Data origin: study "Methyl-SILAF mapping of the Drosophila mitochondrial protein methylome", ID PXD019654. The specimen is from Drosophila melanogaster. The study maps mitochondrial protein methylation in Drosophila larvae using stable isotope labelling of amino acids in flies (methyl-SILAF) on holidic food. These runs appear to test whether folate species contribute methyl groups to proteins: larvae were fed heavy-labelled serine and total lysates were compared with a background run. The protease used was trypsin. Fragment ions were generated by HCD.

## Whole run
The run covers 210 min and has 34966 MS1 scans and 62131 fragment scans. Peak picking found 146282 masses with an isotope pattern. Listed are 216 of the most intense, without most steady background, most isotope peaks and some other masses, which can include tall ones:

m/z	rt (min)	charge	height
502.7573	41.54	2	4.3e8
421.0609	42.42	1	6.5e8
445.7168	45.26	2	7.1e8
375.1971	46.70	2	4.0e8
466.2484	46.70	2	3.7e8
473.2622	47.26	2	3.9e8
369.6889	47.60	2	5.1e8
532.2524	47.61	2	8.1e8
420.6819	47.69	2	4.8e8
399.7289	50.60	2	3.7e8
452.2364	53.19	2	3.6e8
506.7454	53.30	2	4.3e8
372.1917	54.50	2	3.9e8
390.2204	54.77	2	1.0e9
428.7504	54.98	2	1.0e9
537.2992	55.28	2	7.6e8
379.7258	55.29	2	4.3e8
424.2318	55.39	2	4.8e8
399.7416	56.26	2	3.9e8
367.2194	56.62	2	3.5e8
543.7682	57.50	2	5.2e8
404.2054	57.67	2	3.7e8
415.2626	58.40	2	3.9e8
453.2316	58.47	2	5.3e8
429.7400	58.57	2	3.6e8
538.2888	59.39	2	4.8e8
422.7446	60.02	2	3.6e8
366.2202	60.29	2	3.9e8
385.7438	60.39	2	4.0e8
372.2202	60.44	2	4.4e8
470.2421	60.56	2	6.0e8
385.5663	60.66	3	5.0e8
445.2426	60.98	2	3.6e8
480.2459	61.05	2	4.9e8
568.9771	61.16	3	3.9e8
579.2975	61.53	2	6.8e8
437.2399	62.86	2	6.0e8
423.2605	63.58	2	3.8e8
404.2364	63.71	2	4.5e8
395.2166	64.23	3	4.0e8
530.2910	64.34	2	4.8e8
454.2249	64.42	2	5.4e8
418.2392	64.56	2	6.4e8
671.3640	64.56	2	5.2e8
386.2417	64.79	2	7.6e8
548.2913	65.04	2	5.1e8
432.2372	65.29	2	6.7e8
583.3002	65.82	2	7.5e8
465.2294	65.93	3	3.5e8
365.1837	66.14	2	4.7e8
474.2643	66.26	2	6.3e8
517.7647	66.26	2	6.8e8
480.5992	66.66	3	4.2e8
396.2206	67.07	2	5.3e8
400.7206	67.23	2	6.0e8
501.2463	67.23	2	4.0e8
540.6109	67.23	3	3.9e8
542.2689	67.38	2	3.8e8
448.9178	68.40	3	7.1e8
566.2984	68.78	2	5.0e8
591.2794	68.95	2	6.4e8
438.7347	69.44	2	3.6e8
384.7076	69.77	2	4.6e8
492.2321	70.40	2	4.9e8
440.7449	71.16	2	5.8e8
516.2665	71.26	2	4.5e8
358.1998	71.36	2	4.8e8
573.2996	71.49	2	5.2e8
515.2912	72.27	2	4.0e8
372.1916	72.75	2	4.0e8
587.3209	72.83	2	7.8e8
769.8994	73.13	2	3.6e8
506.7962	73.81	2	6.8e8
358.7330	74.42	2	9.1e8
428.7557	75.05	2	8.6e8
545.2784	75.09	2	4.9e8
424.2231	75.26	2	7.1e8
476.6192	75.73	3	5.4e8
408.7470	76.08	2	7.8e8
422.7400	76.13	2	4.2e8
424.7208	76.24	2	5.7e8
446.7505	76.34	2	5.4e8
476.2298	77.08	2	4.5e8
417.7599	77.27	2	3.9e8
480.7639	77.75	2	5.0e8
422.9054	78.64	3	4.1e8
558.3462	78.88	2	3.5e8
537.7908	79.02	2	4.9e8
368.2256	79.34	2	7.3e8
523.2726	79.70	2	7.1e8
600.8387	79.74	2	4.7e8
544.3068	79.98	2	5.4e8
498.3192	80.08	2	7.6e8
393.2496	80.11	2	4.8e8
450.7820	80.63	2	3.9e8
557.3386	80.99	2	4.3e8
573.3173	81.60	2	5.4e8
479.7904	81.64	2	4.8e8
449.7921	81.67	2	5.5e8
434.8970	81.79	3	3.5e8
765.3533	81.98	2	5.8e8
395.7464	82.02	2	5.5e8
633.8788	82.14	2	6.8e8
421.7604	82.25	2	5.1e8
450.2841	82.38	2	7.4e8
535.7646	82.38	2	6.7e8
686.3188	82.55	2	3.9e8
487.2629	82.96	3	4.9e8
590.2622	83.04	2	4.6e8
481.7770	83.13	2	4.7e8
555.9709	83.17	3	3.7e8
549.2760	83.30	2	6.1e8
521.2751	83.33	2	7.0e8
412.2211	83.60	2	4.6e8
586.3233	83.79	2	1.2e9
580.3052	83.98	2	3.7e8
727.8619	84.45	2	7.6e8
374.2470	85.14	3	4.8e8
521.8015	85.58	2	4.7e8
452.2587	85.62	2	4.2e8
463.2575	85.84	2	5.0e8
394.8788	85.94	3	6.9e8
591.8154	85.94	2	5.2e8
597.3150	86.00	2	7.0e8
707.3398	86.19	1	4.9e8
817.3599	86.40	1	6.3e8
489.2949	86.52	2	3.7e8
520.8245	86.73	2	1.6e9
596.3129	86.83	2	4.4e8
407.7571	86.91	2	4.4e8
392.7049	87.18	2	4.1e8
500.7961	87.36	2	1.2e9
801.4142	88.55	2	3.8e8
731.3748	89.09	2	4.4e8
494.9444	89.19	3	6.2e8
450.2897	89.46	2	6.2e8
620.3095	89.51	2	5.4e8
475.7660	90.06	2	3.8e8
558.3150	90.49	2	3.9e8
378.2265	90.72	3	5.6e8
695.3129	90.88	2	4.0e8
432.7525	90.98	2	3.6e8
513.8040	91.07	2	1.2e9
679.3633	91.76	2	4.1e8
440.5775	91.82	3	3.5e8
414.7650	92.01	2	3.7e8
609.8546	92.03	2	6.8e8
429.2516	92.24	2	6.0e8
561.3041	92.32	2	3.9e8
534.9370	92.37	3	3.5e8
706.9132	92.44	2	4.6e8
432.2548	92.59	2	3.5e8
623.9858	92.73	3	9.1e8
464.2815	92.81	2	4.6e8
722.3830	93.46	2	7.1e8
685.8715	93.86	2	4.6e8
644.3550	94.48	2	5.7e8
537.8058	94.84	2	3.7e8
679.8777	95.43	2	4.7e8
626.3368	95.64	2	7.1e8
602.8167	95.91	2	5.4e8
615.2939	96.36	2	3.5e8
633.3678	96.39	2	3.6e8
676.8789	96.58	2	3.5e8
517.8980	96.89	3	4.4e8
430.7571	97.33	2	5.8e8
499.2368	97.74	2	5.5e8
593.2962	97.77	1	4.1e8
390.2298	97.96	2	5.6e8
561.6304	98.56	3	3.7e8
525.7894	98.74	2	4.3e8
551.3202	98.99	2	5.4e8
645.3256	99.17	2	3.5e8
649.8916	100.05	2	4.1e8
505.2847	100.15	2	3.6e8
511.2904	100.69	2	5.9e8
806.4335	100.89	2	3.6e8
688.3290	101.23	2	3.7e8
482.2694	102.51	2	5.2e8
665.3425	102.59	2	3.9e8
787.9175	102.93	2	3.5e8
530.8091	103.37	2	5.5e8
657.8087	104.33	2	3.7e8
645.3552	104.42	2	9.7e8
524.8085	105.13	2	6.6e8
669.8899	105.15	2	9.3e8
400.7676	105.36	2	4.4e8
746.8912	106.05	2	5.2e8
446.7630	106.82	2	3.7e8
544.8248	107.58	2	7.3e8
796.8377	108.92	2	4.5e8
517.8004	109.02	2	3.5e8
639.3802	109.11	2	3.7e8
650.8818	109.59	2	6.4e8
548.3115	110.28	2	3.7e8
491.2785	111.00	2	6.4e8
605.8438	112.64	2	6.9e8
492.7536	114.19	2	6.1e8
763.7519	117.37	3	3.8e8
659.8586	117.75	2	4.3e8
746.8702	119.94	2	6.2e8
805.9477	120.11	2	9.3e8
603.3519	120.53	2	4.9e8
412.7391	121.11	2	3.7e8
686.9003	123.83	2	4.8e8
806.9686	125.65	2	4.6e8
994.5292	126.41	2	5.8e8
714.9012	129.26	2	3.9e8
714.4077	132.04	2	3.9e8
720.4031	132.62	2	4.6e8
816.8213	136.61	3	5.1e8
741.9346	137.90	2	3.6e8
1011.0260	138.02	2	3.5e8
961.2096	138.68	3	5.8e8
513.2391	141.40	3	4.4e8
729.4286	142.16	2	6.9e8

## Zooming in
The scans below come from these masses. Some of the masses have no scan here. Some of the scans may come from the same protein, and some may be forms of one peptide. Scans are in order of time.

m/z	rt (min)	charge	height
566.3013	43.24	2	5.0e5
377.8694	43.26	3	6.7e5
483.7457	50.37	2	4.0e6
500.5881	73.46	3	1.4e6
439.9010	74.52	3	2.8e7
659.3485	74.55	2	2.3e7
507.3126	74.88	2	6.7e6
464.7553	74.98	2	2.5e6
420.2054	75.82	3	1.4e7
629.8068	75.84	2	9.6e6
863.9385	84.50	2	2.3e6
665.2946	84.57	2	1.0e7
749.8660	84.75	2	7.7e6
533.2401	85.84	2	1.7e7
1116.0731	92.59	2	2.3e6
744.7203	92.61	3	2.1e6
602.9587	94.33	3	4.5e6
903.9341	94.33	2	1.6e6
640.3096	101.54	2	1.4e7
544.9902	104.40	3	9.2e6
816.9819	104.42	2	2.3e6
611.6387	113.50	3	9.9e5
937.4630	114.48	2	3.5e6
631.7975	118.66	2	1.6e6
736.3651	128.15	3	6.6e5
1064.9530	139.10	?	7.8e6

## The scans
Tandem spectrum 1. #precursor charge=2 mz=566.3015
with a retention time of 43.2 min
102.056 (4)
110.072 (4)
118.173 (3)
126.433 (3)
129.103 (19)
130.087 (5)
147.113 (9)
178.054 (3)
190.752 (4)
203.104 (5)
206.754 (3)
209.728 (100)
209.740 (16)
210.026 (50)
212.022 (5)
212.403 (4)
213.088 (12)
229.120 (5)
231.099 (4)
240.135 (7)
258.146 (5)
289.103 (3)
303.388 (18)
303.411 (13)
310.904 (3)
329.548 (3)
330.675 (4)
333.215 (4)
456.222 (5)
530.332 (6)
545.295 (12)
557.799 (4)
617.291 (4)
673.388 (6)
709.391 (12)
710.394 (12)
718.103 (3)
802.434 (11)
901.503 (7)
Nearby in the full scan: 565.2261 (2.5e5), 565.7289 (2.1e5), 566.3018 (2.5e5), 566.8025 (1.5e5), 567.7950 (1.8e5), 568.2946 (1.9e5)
Peptide call: ETVEKPDSVK, 99%
Peak labels: 102.056 = a1, 129.103 = y1-H2O, 130.087 = y1-NH3, 147.113 = y1, 203.104 = a2, 213.088 = b2-H2O, 231.099 = b2, 333.215 = y3, 545.295 = y5, 673.388 = y6, 802.434 = y7, 901.503 = y8

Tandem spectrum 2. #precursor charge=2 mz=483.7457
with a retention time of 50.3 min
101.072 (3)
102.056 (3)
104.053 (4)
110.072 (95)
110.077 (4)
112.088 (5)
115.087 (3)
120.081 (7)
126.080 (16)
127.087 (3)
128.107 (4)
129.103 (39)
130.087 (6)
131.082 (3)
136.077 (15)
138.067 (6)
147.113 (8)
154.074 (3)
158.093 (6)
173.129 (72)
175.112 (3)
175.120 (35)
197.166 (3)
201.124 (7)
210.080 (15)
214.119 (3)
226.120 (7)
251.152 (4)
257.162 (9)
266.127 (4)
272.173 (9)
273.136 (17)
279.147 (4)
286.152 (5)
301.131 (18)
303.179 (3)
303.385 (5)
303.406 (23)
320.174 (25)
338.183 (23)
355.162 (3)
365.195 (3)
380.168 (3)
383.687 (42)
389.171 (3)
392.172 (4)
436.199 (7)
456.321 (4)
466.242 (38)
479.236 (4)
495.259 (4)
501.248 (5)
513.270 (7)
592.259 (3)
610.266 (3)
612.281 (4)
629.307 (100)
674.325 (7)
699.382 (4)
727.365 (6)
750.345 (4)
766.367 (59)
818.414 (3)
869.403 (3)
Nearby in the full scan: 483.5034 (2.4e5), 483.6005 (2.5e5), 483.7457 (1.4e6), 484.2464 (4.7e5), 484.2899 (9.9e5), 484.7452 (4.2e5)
Peptide call: SIHYYQR, 99%
Peak labels: 101.072 = imm. Q, 110.072 = imm. H, 112.088 = imm. R-NH3, 136.077 = imm. Y, 158.093 = y1-NH3, 173.129 = a2, 175.120 = y1, 201.124 = b2, 251.152 = int IH, 273.136 = int HY-CO, 286.152 = y2-NH3, 301.131 = int HY, 303.179 = y2, 320.174 = b3-H2O, 338.183 = b3, 383.687 = y5²⁺, 466.242 = y3, 501.248 = b4, 612.281 = y4-NH3, 629.307 = y4, 766.367 = y5

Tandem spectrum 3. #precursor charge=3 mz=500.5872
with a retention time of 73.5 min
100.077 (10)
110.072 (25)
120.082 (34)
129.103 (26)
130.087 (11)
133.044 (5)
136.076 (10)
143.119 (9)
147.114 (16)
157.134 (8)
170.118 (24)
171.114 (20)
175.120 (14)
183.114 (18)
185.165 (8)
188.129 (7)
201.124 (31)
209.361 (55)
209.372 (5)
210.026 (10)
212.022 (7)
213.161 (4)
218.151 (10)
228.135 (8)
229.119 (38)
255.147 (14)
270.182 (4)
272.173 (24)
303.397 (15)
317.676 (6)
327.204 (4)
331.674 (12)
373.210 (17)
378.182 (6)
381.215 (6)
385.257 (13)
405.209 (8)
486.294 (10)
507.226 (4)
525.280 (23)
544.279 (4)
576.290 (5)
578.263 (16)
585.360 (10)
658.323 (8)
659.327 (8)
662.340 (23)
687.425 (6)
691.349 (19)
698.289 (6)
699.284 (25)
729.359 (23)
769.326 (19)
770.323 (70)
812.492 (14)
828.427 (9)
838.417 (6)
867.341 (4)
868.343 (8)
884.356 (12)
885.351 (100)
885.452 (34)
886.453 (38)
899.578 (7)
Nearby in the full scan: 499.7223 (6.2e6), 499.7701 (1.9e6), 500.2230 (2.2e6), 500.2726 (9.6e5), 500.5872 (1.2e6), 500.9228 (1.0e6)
Peptide call: RPGVDHFLAEC(cam)AK, 99%
Peak labels: 110.072 = imm. H, 120.082 = imm. F, 129.103 = y1-H2O, 130.087 = y1-NH3, 133.044 = imm. C(cam), 147.114 = y1, 201.124 = y2-NH3, 218.151 = y2, 331.674 = b6²⁺, 378.182 = y3, 405.209 = b7²⁺, 507.226 = y4, 525.280 = b5, 578.263 = y5, 662.340 = b6, 691.349 = y6, 838.417 = y7

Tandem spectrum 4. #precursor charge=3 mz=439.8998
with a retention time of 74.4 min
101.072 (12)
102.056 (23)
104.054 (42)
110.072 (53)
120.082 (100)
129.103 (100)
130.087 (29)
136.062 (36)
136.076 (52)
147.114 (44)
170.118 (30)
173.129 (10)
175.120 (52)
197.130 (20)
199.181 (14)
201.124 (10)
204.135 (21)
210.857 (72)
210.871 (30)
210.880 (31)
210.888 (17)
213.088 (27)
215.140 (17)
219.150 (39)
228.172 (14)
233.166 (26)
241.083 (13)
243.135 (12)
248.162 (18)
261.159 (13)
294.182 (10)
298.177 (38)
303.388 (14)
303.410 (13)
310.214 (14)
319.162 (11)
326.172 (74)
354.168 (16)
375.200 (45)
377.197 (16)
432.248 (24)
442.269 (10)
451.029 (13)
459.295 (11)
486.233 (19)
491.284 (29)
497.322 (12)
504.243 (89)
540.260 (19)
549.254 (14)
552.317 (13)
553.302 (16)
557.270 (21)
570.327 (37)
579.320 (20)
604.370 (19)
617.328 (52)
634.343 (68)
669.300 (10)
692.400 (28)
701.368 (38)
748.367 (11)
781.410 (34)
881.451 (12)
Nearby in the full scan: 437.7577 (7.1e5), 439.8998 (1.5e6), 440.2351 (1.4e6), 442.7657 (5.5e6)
Peptide call: KLAEQMLEAER, 99%
Peak labels: 101.072 = imm. Q, 102.056 = imm. E, 104.054 = imm. M, 175.120 = y1, 375.200 = y3, 442.269 = b4, 486.233 = y4-H2O, 504.243 = y4, 552.317 = b5-H2O, 553.302 = b5-NH3, 570.327 = b5, 617.328 = y5, 701.368 = b6, 748.367 = y6

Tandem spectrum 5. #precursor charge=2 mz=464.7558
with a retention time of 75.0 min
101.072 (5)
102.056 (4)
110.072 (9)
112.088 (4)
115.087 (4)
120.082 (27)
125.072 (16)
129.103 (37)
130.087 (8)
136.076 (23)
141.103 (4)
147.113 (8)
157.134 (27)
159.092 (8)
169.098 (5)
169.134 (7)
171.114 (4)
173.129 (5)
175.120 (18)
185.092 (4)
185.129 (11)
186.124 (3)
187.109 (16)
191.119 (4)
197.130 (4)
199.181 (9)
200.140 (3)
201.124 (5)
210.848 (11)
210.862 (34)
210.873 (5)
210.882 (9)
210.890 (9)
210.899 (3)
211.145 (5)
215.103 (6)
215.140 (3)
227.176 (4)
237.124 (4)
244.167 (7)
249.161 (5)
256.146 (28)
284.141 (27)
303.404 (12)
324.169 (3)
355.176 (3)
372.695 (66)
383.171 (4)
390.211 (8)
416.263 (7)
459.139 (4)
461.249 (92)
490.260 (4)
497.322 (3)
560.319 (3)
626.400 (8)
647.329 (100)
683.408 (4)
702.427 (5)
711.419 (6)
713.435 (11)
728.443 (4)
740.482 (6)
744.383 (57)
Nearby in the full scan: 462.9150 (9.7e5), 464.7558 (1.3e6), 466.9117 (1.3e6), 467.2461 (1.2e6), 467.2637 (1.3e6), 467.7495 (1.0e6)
Peptide call: LAPWANTR, 98%
Peak labels: 112.088 = imm. R-NH3, 141.103 = int AP-CO, 157.134 = a2, 159.092 = imm. W, 169.098 = int AP, 175.120 = y1, 185.129 = b2, 256.146 = int PW-CO, 284.141 = int PW, 324.169 = y5²⁺, 355.176 = int APW, 372.695 = y6²⁺, 390.211 = y3, 461.249 = y4, 647.329 = y5, 744.383 = y6

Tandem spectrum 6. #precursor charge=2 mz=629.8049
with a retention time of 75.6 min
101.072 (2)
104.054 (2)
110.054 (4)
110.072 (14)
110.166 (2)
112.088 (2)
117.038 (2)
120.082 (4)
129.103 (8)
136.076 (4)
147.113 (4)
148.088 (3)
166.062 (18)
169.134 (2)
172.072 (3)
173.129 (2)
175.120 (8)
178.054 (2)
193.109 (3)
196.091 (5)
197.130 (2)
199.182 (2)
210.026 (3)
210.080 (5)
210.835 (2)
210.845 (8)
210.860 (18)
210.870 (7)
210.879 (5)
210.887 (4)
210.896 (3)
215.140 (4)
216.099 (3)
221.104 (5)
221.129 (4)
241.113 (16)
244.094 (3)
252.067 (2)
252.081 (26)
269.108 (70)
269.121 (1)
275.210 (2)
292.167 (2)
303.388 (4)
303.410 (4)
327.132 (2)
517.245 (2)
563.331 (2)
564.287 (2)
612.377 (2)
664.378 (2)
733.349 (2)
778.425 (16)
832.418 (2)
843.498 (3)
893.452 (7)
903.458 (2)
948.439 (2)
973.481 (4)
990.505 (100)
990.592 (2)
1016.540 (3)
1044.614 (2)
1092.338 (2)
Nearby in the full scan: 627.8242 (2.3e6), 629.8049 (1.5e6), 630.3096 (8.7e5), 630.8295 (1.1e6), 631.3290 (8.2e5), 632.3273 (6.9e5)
Peptide call: MHPDNTFGLAR, 99%
Peak labels: 104.054 = imm. M, 110.072 = imm. H, 112.088 = imm. R-NH3, 120.082 = imm. F, 175.120 = y1, 216.099 = int NT, 241.113 = a2, 269.108 = b2, 327.132 = int PDN, 563.331 = y5, 564.287 = y10²⁺, 664.378 = y6, 778.425 = y7, 893.452 = y8, 973.481 = y9-NH3, 990.505 = y9

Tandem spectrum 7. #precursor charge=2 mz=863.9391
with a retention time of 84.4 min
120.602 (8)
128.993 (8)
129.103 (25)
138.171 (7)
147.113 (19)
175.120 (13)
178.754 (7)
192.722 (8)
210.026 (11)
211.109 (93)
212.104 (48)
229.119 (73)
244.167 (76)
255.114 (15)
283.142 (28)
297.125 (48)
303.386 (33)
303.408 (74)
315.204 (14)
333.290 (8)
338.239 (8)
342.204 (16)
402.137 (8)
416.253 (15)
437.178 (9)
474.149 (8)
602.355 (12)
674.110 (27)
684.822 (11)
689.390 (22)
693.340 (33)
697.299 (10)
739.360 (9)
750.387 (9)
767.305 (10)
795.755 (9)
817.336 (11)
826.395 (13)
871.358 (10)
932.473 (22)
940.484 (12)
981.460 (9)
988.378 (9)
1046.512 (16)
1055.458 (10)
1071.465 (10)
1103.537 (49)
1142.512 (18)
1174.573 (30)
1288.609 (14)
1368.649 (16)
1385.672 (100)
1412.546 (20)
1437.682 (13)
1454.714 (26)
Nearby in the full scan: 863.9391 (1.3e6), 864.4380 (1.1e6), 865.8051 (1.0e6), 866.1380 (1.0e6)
Peptide call: (ac)-SVLPNAGNNESSVTAPK, 99%
Peak labels: 129.103 = y1-H2O, 147.113 = y1, 211.109 = b2-H2O, 212.104 = int PN, 229.119 = b2, 244.167 = y2, 283.142 = int PNA, 315.204 = y3, 342.204 = b3, 416.253 = y4, 602.355 = y6, 684.822 = y14-NH3²⁺, 689.390 = y7, 693.340 = y14²⁺, 932.473 = y9, 1046.512 = y10, 1103.537 = y11, 1174.573 = y12, 1288.609 = y13, 1368.649 = y14-NH3, 1385.672 = y14

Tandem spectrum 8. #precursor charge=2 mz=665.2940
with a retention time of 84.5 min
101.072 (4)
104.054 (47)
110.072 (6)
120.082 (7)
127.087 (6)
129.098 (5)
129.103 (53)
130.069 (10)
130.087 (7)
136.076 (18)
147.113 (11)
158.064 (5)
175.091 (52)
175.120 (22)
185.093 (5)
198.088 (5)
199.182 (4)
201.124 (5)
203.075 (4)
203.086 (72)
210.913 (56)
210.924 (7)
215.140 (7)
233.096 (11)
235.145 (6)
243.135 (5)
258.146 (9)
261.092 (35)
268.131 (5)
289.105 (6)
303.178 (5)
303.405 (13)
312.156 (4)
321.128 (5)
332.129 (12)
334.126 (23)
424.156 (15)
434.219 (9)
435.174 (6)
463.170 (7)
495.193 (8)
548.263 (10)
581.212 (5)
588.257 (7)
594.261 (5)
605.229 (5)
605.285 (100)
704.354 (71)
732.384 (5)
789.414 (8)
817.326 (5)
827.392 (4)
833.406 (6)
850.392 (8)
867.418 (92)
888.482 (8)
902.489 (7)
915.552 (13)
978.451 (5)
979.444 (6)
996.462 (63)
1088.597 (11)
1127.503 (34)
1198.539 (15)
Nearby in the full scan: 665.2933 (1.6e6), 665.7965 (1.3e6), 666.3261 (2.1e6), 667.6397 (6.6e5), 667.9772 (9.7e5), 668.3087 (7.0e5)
Peptide call: MAMEYVGNMQR, 99%
Peak labels: 101.072 = imm. Q, 104.054 = imm. M, 136.076 = imm. Y, 175.091 = a2, 175.120 = y1, 203.086 = b2, 233.096 = int ME-CO, 261.092 = int ME, 303.178 = y2, 332.129 = int AME, 334.126 = b3, 424.156 = int MEY, 434.219 = y3, 435.174 = a4, 463.170 = b4, 495.193 = int AMEY, 548.263 = y4, 588.257 = y5-NH3, 605.285 = y5, 704.354 = y6, 850.392 = y7-NH3, 867.418 = y7, 978.451 = y8-H2O, 996.462 = y8, 1127.503 = y9, 1198.539 = y10

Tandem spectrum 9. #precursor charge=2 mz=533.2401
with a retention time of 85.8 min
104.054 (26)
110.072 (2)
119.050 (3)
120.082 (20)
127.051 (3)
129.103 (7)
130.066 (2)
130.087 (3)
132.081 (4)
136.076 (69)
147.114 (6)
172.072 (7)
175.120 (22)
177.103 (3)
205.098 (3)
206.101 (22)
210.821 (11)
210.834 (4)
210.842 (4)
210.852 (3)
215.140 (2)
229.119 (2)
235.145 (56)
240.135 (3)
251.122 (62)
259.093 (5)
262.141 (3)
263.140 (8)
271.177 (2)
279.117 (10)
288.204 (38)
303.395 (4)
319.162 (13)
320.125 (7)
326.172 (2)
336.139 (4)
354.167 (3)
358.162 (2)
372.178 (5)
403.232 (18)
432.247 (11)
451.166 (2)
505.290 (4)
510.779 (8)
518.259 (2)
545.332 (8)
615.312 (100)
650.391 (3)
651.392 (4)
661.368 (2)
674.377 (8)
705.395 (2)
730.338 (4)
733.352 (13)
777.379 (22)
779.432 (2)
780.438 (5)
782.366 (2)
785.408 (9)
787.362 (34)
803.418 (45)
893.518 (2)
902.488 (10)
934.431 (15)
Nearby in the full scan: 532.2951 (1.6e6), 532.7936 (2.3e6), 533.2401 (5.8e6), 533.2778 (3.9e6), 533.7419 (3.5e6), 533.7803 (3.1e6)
Peptide call: MFGDPDLDR, 90%; MFGDPDDLR, 5%
Peak labels, assuming the first: 104.054 = imm. M, 120.082 = imm. F, 175.120 = y1, 177.103 = int FG-CO, 205.098 = int FG, 229.119 = int DL, 251.122 = a2, 279.117 = b2, 320.125 = int FGD, 326.172 = int PDL, 336.139 = b3, 403.232 = y3, 451.166 = b4, 518.259 = y4, 615.312 = y5, 730.338 = y6, 787.362 = y7, 934.431 = y8
Probable second peptide in the scan: YVEELLGDK/2 at m/z 533.28, with 147.114 = y1, 262.141 = y2, 263.140 = b2, 319.162 = y3, 432.247 = y4, 545.332 = y5, 674.377 = y6, 803.418 = y7, 902.488 = y8

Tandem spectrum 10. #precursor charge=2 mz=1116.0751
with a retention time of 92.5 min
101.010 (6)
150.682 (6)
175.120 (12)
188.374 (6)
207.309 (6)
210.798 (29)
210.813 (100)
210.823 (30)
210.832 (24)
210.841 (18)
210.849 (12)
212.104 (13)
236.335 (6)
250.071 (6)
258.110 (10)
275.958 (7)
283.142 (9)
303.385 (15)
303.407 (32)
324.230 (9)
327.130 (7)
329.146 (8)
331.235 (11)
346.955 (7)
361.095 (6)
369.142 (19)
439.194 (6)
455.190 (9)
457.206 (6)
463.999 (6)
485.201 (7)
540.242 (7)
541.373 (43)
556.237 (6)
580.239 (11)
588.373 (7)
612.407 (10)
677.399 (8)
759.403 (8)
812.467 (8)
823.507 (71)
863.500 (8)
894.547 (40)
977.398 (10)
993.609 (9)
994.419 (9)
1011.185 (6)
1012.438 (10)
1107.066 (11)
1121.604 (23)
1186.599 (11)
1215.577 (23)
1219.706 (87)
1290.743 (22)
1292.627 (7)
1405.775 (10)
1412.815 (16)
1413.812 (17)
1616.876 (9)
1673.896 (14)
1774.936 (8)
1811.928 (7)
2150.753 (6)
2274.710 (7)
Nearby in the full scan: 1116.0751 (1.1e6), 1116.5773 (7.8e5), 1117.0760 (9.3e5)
Peptide call: QEAGATGPNDAPEVAPNAPLLAK, 99%
Peak labels: 212.104 = int PN, 258.110 = b2, 283.142 = int APN, 324.230 = int PLL, 327.130 = int PND, 329.146 = b3, 331.235 = y3, 369.142 = b4-NH3, 439.194 = b5-H2O, 457.206 = b5, 540.242 = b6-H2O, 541.373 = y5, 612.407 = y6, 823.507 = y8, 894.547 = y9, 993.609 = y10, 994.419 = b11-H2O, 1012.438 = b11, 1107.066 = precursor-H2O²⁺, 1219.706 = y12, 1290.743 = y13, 1405.775 = y14, 1616.876 = y16, 1673.896 = y17, 1774.936 = y18

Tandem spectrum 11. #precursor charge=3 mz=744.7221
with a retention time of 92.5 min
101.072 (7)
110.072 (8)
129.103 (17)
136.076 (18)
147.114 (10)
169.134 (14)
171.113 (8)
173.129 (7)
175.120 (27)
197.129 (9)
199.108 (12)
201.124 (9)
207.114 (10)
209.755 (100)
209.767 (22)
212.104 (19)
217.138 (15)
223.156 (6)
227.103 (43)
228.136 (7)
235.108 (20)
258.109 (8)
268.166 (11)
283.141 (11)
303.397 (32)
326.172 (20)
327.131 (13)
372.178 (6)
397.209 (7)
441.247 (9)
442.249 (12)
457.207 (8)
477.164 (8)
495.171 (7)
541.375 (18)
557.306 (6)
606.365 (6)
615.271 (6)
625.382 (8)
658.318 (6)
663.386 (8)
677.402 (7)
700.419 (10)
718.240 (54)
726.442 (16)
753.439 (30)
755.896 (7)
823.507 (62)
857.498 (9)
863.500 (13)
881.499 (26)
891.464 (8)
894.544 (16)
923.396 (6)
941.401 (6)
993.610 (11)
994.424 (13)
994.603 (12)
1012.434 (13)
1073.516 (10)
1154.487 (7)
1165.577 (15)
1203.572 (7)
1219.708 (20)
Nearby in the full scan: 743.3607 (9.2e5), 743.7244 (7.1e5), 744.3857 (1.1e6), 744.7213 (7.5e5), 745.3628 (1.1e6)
Peptide call: QEAGATGPNDAPEVAPNAPLLAK as its M+1 isotope, 99%
Peak labels: 101.072 = a1, 129.103 = y1-H2O, 147.114 = y1, 201.124 = y2-NH3, 258.109 = b2, 268.166 = int VAP, 283.141 = int APN, 326.172 = int PEV, 327.131 = int PND, 397.209 = int APEV, 457.207 = b5, 541.375 = y5, 606.365 = int PNAPLL, 615.271 = b7, 823.507 = y8, 894.544 = y9, 923.396 = b10-H2O, 941.401 = b10, 993.610 = y10, 994.424 = b11-H2O, 1012.434 = b11, 1219.708 = y12

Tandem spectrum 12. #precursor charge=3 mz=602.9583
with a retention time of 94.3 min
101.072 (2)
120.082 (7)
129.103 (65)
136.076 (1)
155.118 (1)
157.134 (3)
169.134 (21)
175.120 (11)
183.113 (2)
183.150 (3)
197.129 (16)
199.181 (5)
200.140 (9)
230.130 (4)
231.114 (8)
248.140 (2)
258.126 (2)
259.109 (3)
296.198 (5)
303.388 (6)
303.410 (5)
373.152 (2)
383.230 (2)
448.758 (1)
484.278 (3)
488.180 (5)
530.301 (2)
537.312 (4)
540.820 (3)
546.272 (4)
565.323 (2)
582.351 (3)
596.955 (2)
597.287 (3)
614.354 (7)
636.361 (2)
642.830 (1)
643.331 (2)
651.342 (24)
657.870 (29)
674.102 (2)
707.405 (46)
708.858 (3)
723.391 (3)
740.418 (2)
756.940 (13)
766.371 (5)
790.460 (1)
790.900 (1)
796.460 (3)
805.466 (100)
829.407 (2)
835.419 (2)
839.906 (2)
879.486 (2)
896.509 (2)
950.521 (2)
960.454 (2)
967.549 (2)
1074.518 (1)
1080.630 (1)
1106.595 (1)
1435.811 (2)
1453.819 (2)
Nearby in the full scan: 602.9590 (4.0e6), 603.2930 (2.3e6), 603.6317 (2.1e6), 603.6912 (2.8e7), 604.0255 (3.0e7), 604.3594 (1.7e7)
Peptide call: QFDDPINQFRENQR, 90%
Peak labels: 101.072 = a1, 120.082 = imm. F, 175.120 = y1, 248.140 = a2, 258.126 = b2-H2O, 259.109 = b2-NH3, 373.152 = b3-H2O, 488.180 = b4-H2O, 546.272 = y4, 596.955 = precursor-H2O³⁺, 597.287 = precursor-NH3³⁺, 642.830 = y10-NH3²⁺, 643.331 = y10-NH3²⁺+i, 651.342 = y10²⁺, 708.858 = y11²⁺, 766.371 = y12²⁺, 839.906 = y13²⁺, 1074.518 = y8-NH3
Probable second peptide in the scan: AKPVVSFIAGVSAPPGRR/3 at m/z 603.69, with 200.140 = b2, 582.351 = y5, 740.418 = y7, 896.509 = y9, 967.549 = y10, 1080.630 = y11

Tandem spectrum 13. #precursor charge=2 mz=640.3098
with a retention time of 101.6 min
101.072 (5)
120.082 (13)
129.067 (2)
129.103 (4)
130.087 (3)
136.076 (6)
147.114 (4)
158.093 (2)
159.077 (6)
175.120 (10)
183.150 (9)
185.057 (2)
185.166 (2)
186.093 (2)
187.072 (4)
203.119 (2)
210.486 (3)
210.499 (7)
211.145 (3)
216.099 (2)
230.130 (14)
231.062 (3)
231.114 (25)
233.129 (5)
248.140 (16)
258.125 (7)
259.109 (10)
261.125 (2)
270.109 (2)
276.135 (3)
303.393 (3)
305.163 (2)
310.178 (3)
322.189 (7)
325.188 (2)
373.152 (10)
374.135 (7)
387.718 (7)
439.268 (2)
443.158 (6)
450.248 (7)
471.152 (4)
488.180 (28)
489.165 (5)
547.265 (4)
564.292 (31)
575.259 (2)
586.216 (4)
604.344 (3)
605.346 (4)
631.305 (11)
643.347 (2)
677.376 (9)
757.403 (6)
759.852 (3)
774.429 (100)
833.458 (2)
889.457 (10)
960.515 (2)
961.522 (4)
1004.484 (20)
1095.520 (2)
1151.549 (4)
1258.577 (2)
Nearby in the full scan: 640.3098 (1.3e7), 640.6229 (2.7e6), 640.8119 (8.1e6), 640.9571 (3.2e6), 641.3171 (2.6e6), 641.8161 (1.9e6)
Peptide call: QFDDPINQFR, 99%
Peak labels: 101.072 = a1, 120.082 = imm. F, 158.093 = y1-NH3, 175.120 = y1, 183.150 = int PI-CO, 211.145 = int PI, 231.062 = int DD, 248.140 = a2, 258.125 = b2-H2O, 259.109 = b2-NH3, 276.135 = b2, 305.163 = y2-NH3, 322.189 = y2, 325.188 = int PIN, 373.152 = b3-H2O, 374.135 = b3-NH3, 387.718 = y6²⁺, 450.248 = y3, 488.180 = b4-H2O, 489.165 = b4-NH3, 547.265 = y4-NH3, 564.292 = y4, 586.216 = b5-NH3, 631.305 = precursor-H2O²⁺, 677.376 = y5, 757.403 = y6-NH3, 774.429 = y6, 889.457 = y7, 1004.484 = y8, 1151.549 = y9

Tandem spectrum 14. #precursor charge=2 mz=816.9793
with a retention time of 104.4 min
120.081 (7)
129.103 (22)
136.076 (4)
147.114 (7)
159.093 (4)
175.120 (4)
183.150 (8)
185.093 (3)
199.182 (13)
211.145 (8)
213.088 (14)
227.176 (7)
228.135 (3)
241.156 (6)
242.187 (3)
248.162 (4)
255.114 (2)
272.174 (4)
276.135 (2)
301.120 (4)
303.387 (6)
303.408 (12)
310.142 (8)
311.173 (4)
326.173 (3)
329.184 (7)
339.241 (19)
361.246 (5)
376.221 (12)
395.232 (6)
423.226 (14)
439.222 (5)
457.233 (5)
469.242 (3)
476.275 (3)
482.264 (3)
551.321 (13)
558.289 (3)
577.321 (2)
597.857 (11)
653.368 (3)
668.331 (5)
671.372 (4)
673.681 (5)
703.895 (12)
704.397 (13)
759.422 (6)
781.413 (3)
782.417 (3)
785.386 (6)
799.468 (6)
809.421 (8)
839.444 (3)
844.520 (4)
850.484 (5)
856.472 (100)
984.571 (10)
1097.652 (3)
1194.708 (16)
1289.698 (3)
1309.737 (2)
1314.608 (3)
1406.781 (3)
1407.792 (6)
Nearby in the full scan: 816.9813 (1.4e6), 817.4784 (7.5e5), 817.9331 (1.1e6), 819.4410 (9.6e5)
Peptide call: LLPDPLKPPYVQPR, 99%
Peak labels: 136.076 = imm. Y, 175.120 = y1, 199.182 = a2, 227.176 = b2, 272.174 = y2, 310.142 = int PDP, 326.173 = int LPD, 339.241 = int PLK, 423.226 = int LPDP, 551.321 = int PDPLK, 597.857 = y10²⁺, 703.895 = y12²⁺, 704.397 = y12²⁺+i, 759.422 = y6, 839.444 = y7-NH3, 856.472 = y7, 984.571 = y8, 1097.652 = y9, 1194.708 = y10, 1309.737 = y11, 1406.781 = y12

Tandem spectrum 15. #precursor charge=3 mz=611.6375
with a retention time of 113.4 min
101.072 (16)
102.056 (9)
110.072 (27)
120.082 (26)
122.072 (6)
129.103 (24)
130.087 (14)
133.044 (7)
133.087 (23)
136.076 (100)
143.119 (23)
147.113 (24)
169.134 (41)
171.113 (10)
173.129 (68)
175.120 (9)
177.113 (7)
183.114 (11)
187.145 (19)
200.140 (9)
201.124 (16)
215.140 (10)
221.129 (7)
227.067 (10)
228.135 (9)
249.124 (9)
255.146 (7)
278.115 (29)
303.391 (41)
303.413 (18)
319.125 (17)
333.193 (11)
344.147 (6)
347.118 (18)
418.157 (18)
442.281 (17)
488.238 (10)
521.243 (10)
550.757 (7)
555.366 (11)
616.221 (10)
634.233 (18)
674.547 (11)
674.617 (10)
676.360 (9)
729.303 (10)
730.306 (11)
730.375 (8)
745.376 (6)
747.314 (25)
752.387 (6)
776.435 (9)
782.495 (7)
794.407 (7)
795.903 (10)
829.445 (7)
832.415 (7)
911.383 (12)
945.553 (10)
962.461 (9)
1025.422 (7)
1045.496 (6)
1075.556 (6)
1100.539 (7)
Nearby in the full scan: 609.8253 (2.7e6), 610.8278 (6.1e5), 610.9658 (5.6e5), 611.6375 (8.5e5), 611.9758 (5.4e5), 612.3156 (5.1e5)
Peptide call: (ac)-SDVYEDHYQVLGLPR, 90%
Peak labels: 101.072 = imm. Q, 102.056 = a1, 110.072 = imm. H, 136.076 = imm. Y, 175.120 = y1, 227.067 = b2-H2O, 255.146 = y2-NH3, 344.147 = b3, 442.281 = y4, 555.366 = y5, 745.376 = y12²⁺, 782.495 = y7, 945.553 = y8

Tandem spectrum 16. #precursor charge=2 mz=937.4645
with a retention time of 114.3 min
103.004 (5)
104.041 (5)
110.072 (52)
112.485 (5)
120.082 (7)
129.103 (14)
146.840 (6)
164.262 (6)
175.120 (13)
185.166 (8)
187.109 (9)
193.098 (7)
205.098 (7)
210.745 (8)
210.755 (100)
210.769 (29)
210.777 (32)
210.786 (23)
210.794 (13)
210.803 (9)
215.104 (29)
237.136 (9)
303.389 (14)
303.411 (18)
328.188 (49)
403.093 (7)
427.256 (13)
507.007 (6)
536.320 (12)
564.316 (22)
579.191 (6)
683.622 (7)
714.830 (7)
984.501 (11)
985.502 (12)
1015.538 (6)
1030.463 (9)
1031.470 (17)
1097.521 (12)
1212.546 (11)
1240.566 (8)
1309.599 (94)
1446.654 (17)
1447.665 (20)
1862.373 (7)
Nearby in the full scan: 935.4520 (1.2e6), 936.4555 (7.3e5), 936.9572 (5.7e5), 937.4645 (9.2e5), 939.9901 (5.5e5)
Peptide call: DVLVHPDWTYQTGWR as its M+1 isotope, 99%
Peak labels: 110.072 = imm. H, 175.120 = y1, 187.109 = a2, 215.104 = b2, 237.136 = int VH, 328.188 = b3, 427.256 = b4, 536.320 = a5, 564.316 = b5, 714.830 = y11-H2O²⁺, 1097.521 = y8, 1212.546 = y9, 1309.599 = y10, 1446.654 = y11, 1447.665 = y11+i

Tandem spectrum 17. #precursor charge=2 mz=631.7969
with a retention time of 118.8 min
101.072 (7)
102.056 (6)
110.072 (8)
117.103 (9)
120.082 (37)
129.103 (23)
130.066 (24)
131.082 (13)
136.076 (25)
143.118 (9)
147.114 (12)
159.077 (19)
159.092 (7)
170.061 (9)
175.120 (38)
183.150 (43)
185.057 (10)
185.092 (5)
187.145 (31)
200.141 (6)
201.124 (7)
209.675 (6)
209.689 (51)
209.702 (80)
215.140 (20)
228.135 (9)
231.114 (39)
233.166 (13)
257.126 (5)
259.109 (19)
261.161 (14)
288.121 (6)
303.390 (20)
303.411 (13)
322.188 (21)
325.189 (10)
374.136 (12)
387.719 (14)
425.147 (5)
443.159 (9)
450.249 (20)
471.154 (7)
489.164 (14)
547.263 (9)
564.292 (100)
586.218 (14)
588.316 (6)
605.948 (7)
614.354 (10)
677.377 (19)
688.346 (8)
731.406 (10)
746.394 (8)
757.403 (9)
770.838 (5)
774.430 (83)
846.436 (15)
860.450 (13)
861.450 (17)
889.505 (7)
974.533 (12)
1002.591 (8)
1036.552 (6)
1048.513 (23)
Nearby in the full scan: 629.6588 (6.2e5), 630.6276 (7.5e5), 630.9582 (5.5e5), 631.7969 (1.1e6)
Compared with scan 13, this peptide measures about 17.03 Da lighter. Shared peaks include that scan's y1, y2, y3, y4, y5, y6 and y6²⁺. Moved by the same mass: that scan's b2 to 259.109.
Peptide call: (pyro)-QFDDPINQFR, 99%
Peak labels: 101.072 = imm. Q, 120.082 = imm. F, 175.120 = y1, 231.114 = a2, 259.109 = b2, 322.188 = y2, 325.189 = int PIN, 374.136 = b3, 387.719 = y6²⁺, 450.249 = y3, 471.154 = b4-H2O, 489.164 = b4, 547.263 = y4-NH3, 564.292 = y4, 586.218 = b5, 677.377 = y5, 757.403 = y6-NH3, 774.430 = y6

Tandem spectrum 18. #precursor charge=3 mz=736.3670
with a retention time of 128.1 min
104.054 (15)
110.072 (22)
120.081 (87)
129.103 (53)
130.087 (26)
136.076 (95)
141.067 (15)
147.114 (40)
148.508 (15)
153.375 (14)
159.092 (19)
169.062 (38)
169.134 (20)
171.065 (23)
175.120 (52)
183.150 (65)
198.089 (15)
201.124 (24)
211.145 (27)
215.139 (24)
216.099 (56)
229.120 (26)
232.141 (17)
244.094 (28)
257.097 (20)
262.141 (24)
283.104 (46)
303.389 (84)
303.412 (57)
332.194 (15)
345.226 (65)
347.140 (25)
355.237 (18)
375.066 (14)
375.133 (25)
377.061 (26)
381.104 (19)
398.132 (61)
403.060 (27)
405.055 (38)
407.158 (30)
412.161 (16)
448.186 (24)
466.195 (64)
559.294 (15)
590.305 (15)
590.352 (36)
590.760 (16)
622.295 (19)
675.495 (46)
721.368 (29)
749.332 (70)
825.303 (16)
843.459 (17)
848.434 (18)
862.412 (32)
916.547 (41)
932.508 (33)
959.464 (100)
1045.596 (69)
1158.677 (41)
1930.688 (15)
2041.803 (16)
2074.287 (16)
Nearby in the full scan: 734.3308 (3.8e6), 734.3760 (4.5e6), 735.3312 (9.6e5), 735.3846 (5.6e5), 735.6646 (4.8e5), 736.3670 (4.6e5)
Peptide call: unknown

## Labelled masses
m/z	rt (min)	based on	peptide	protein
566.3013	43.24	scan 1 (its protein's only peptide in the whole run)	ETVEKPDSVK	GH07049p (Q9VTC3) (rests on one peptide)
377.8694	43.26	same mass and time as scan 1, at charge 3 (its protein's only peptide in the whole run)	ETVEKPDSVK	GH07049p (Q9VTC3) (rests on one peptide)
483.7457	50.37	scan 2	SIHYYQR	ttm50
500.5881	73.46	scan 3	RPGVDHFLAEC(cam)AK	ttm50
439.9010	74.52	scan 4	KLAEQMLEAER	ttm50
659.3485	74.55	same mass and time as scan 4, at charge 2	KLAEQMLEAER	ttm50
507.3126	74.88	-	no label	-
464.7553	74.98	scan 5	LAPWANTR	DnaJ homolog subfamily B member 9 (Q9VNW1)
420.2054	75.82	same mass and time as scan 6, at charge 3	MHPDNTFGLAR	ttm50
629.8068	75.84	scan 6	MHPDNTFGLAR	ttm50
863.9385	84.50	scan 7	(ac)-SVLPNAGNNESSVTAPK	Tim22
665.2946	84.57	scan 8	MAMEYVGNMQR	Tim22
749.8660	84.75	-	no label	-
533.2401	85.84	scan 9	MFGDPDLDR	Tim22
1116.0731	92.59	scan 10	QEAGATGPNDAPEVAPNAPLLAK	ttm50
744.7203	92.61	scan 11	QEAGATGPNDAPEVAPNAPLLAK as its M+1 isotope	ttm50
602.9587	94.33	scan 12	QFDDPINQFRENQR	ttm50
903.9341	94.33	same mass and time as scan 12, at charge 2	QFDDPINQFRENQR	ttm50
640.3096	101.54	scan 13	QFDDPINQFR	ttm50
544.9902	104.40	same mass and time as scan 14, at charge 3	LLPDPLKPPYVQPR	ttm50
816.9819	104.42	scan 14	LLPDPLKPPYVQPR	ttm50
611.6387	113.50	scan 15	(ac)-SDVYEDHYQVLGLPR	DnaJ homolog subfamily B member 9 (Q9VNW1)
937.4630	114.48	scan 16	DVLVHPDWTYQTGWR as its M+1 isotope	ttm50 (or a close relative)
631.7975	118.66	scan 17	(pyro)-QFDDPINQFR	ttm50
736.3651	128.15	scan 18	no label	-
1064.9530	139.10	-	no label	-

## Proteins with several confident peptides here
- Scans 2, 3, 4, 6, 10, 11, 12, 13, 14, 16 and 17: 9 peptides of Mitochondrial import inner membrane translocase subunit TIM50-C (ttm50, Q9W4V8). These scans cover residues 88-110, 199-205, 215-228, 237-251, 255-267, 337-347 and 384-408 of its 428 residues. 1 of the peptides could also come from a close relative.
- Scans 5 and 15: 2 peptides of DnaJ homolog subfamily B member 9 (Dmel\CG7133, Q9VNW1). These scans cover residues 2-16 and 177-184 of its 353 residues.
- Scans 7, 8 and 9: 3 peptides of Mitochondrial import inner membrane translocase subunit Tim22 (Tim22, Q8IN78). These scans cover residues 2-38 of its 195 residues.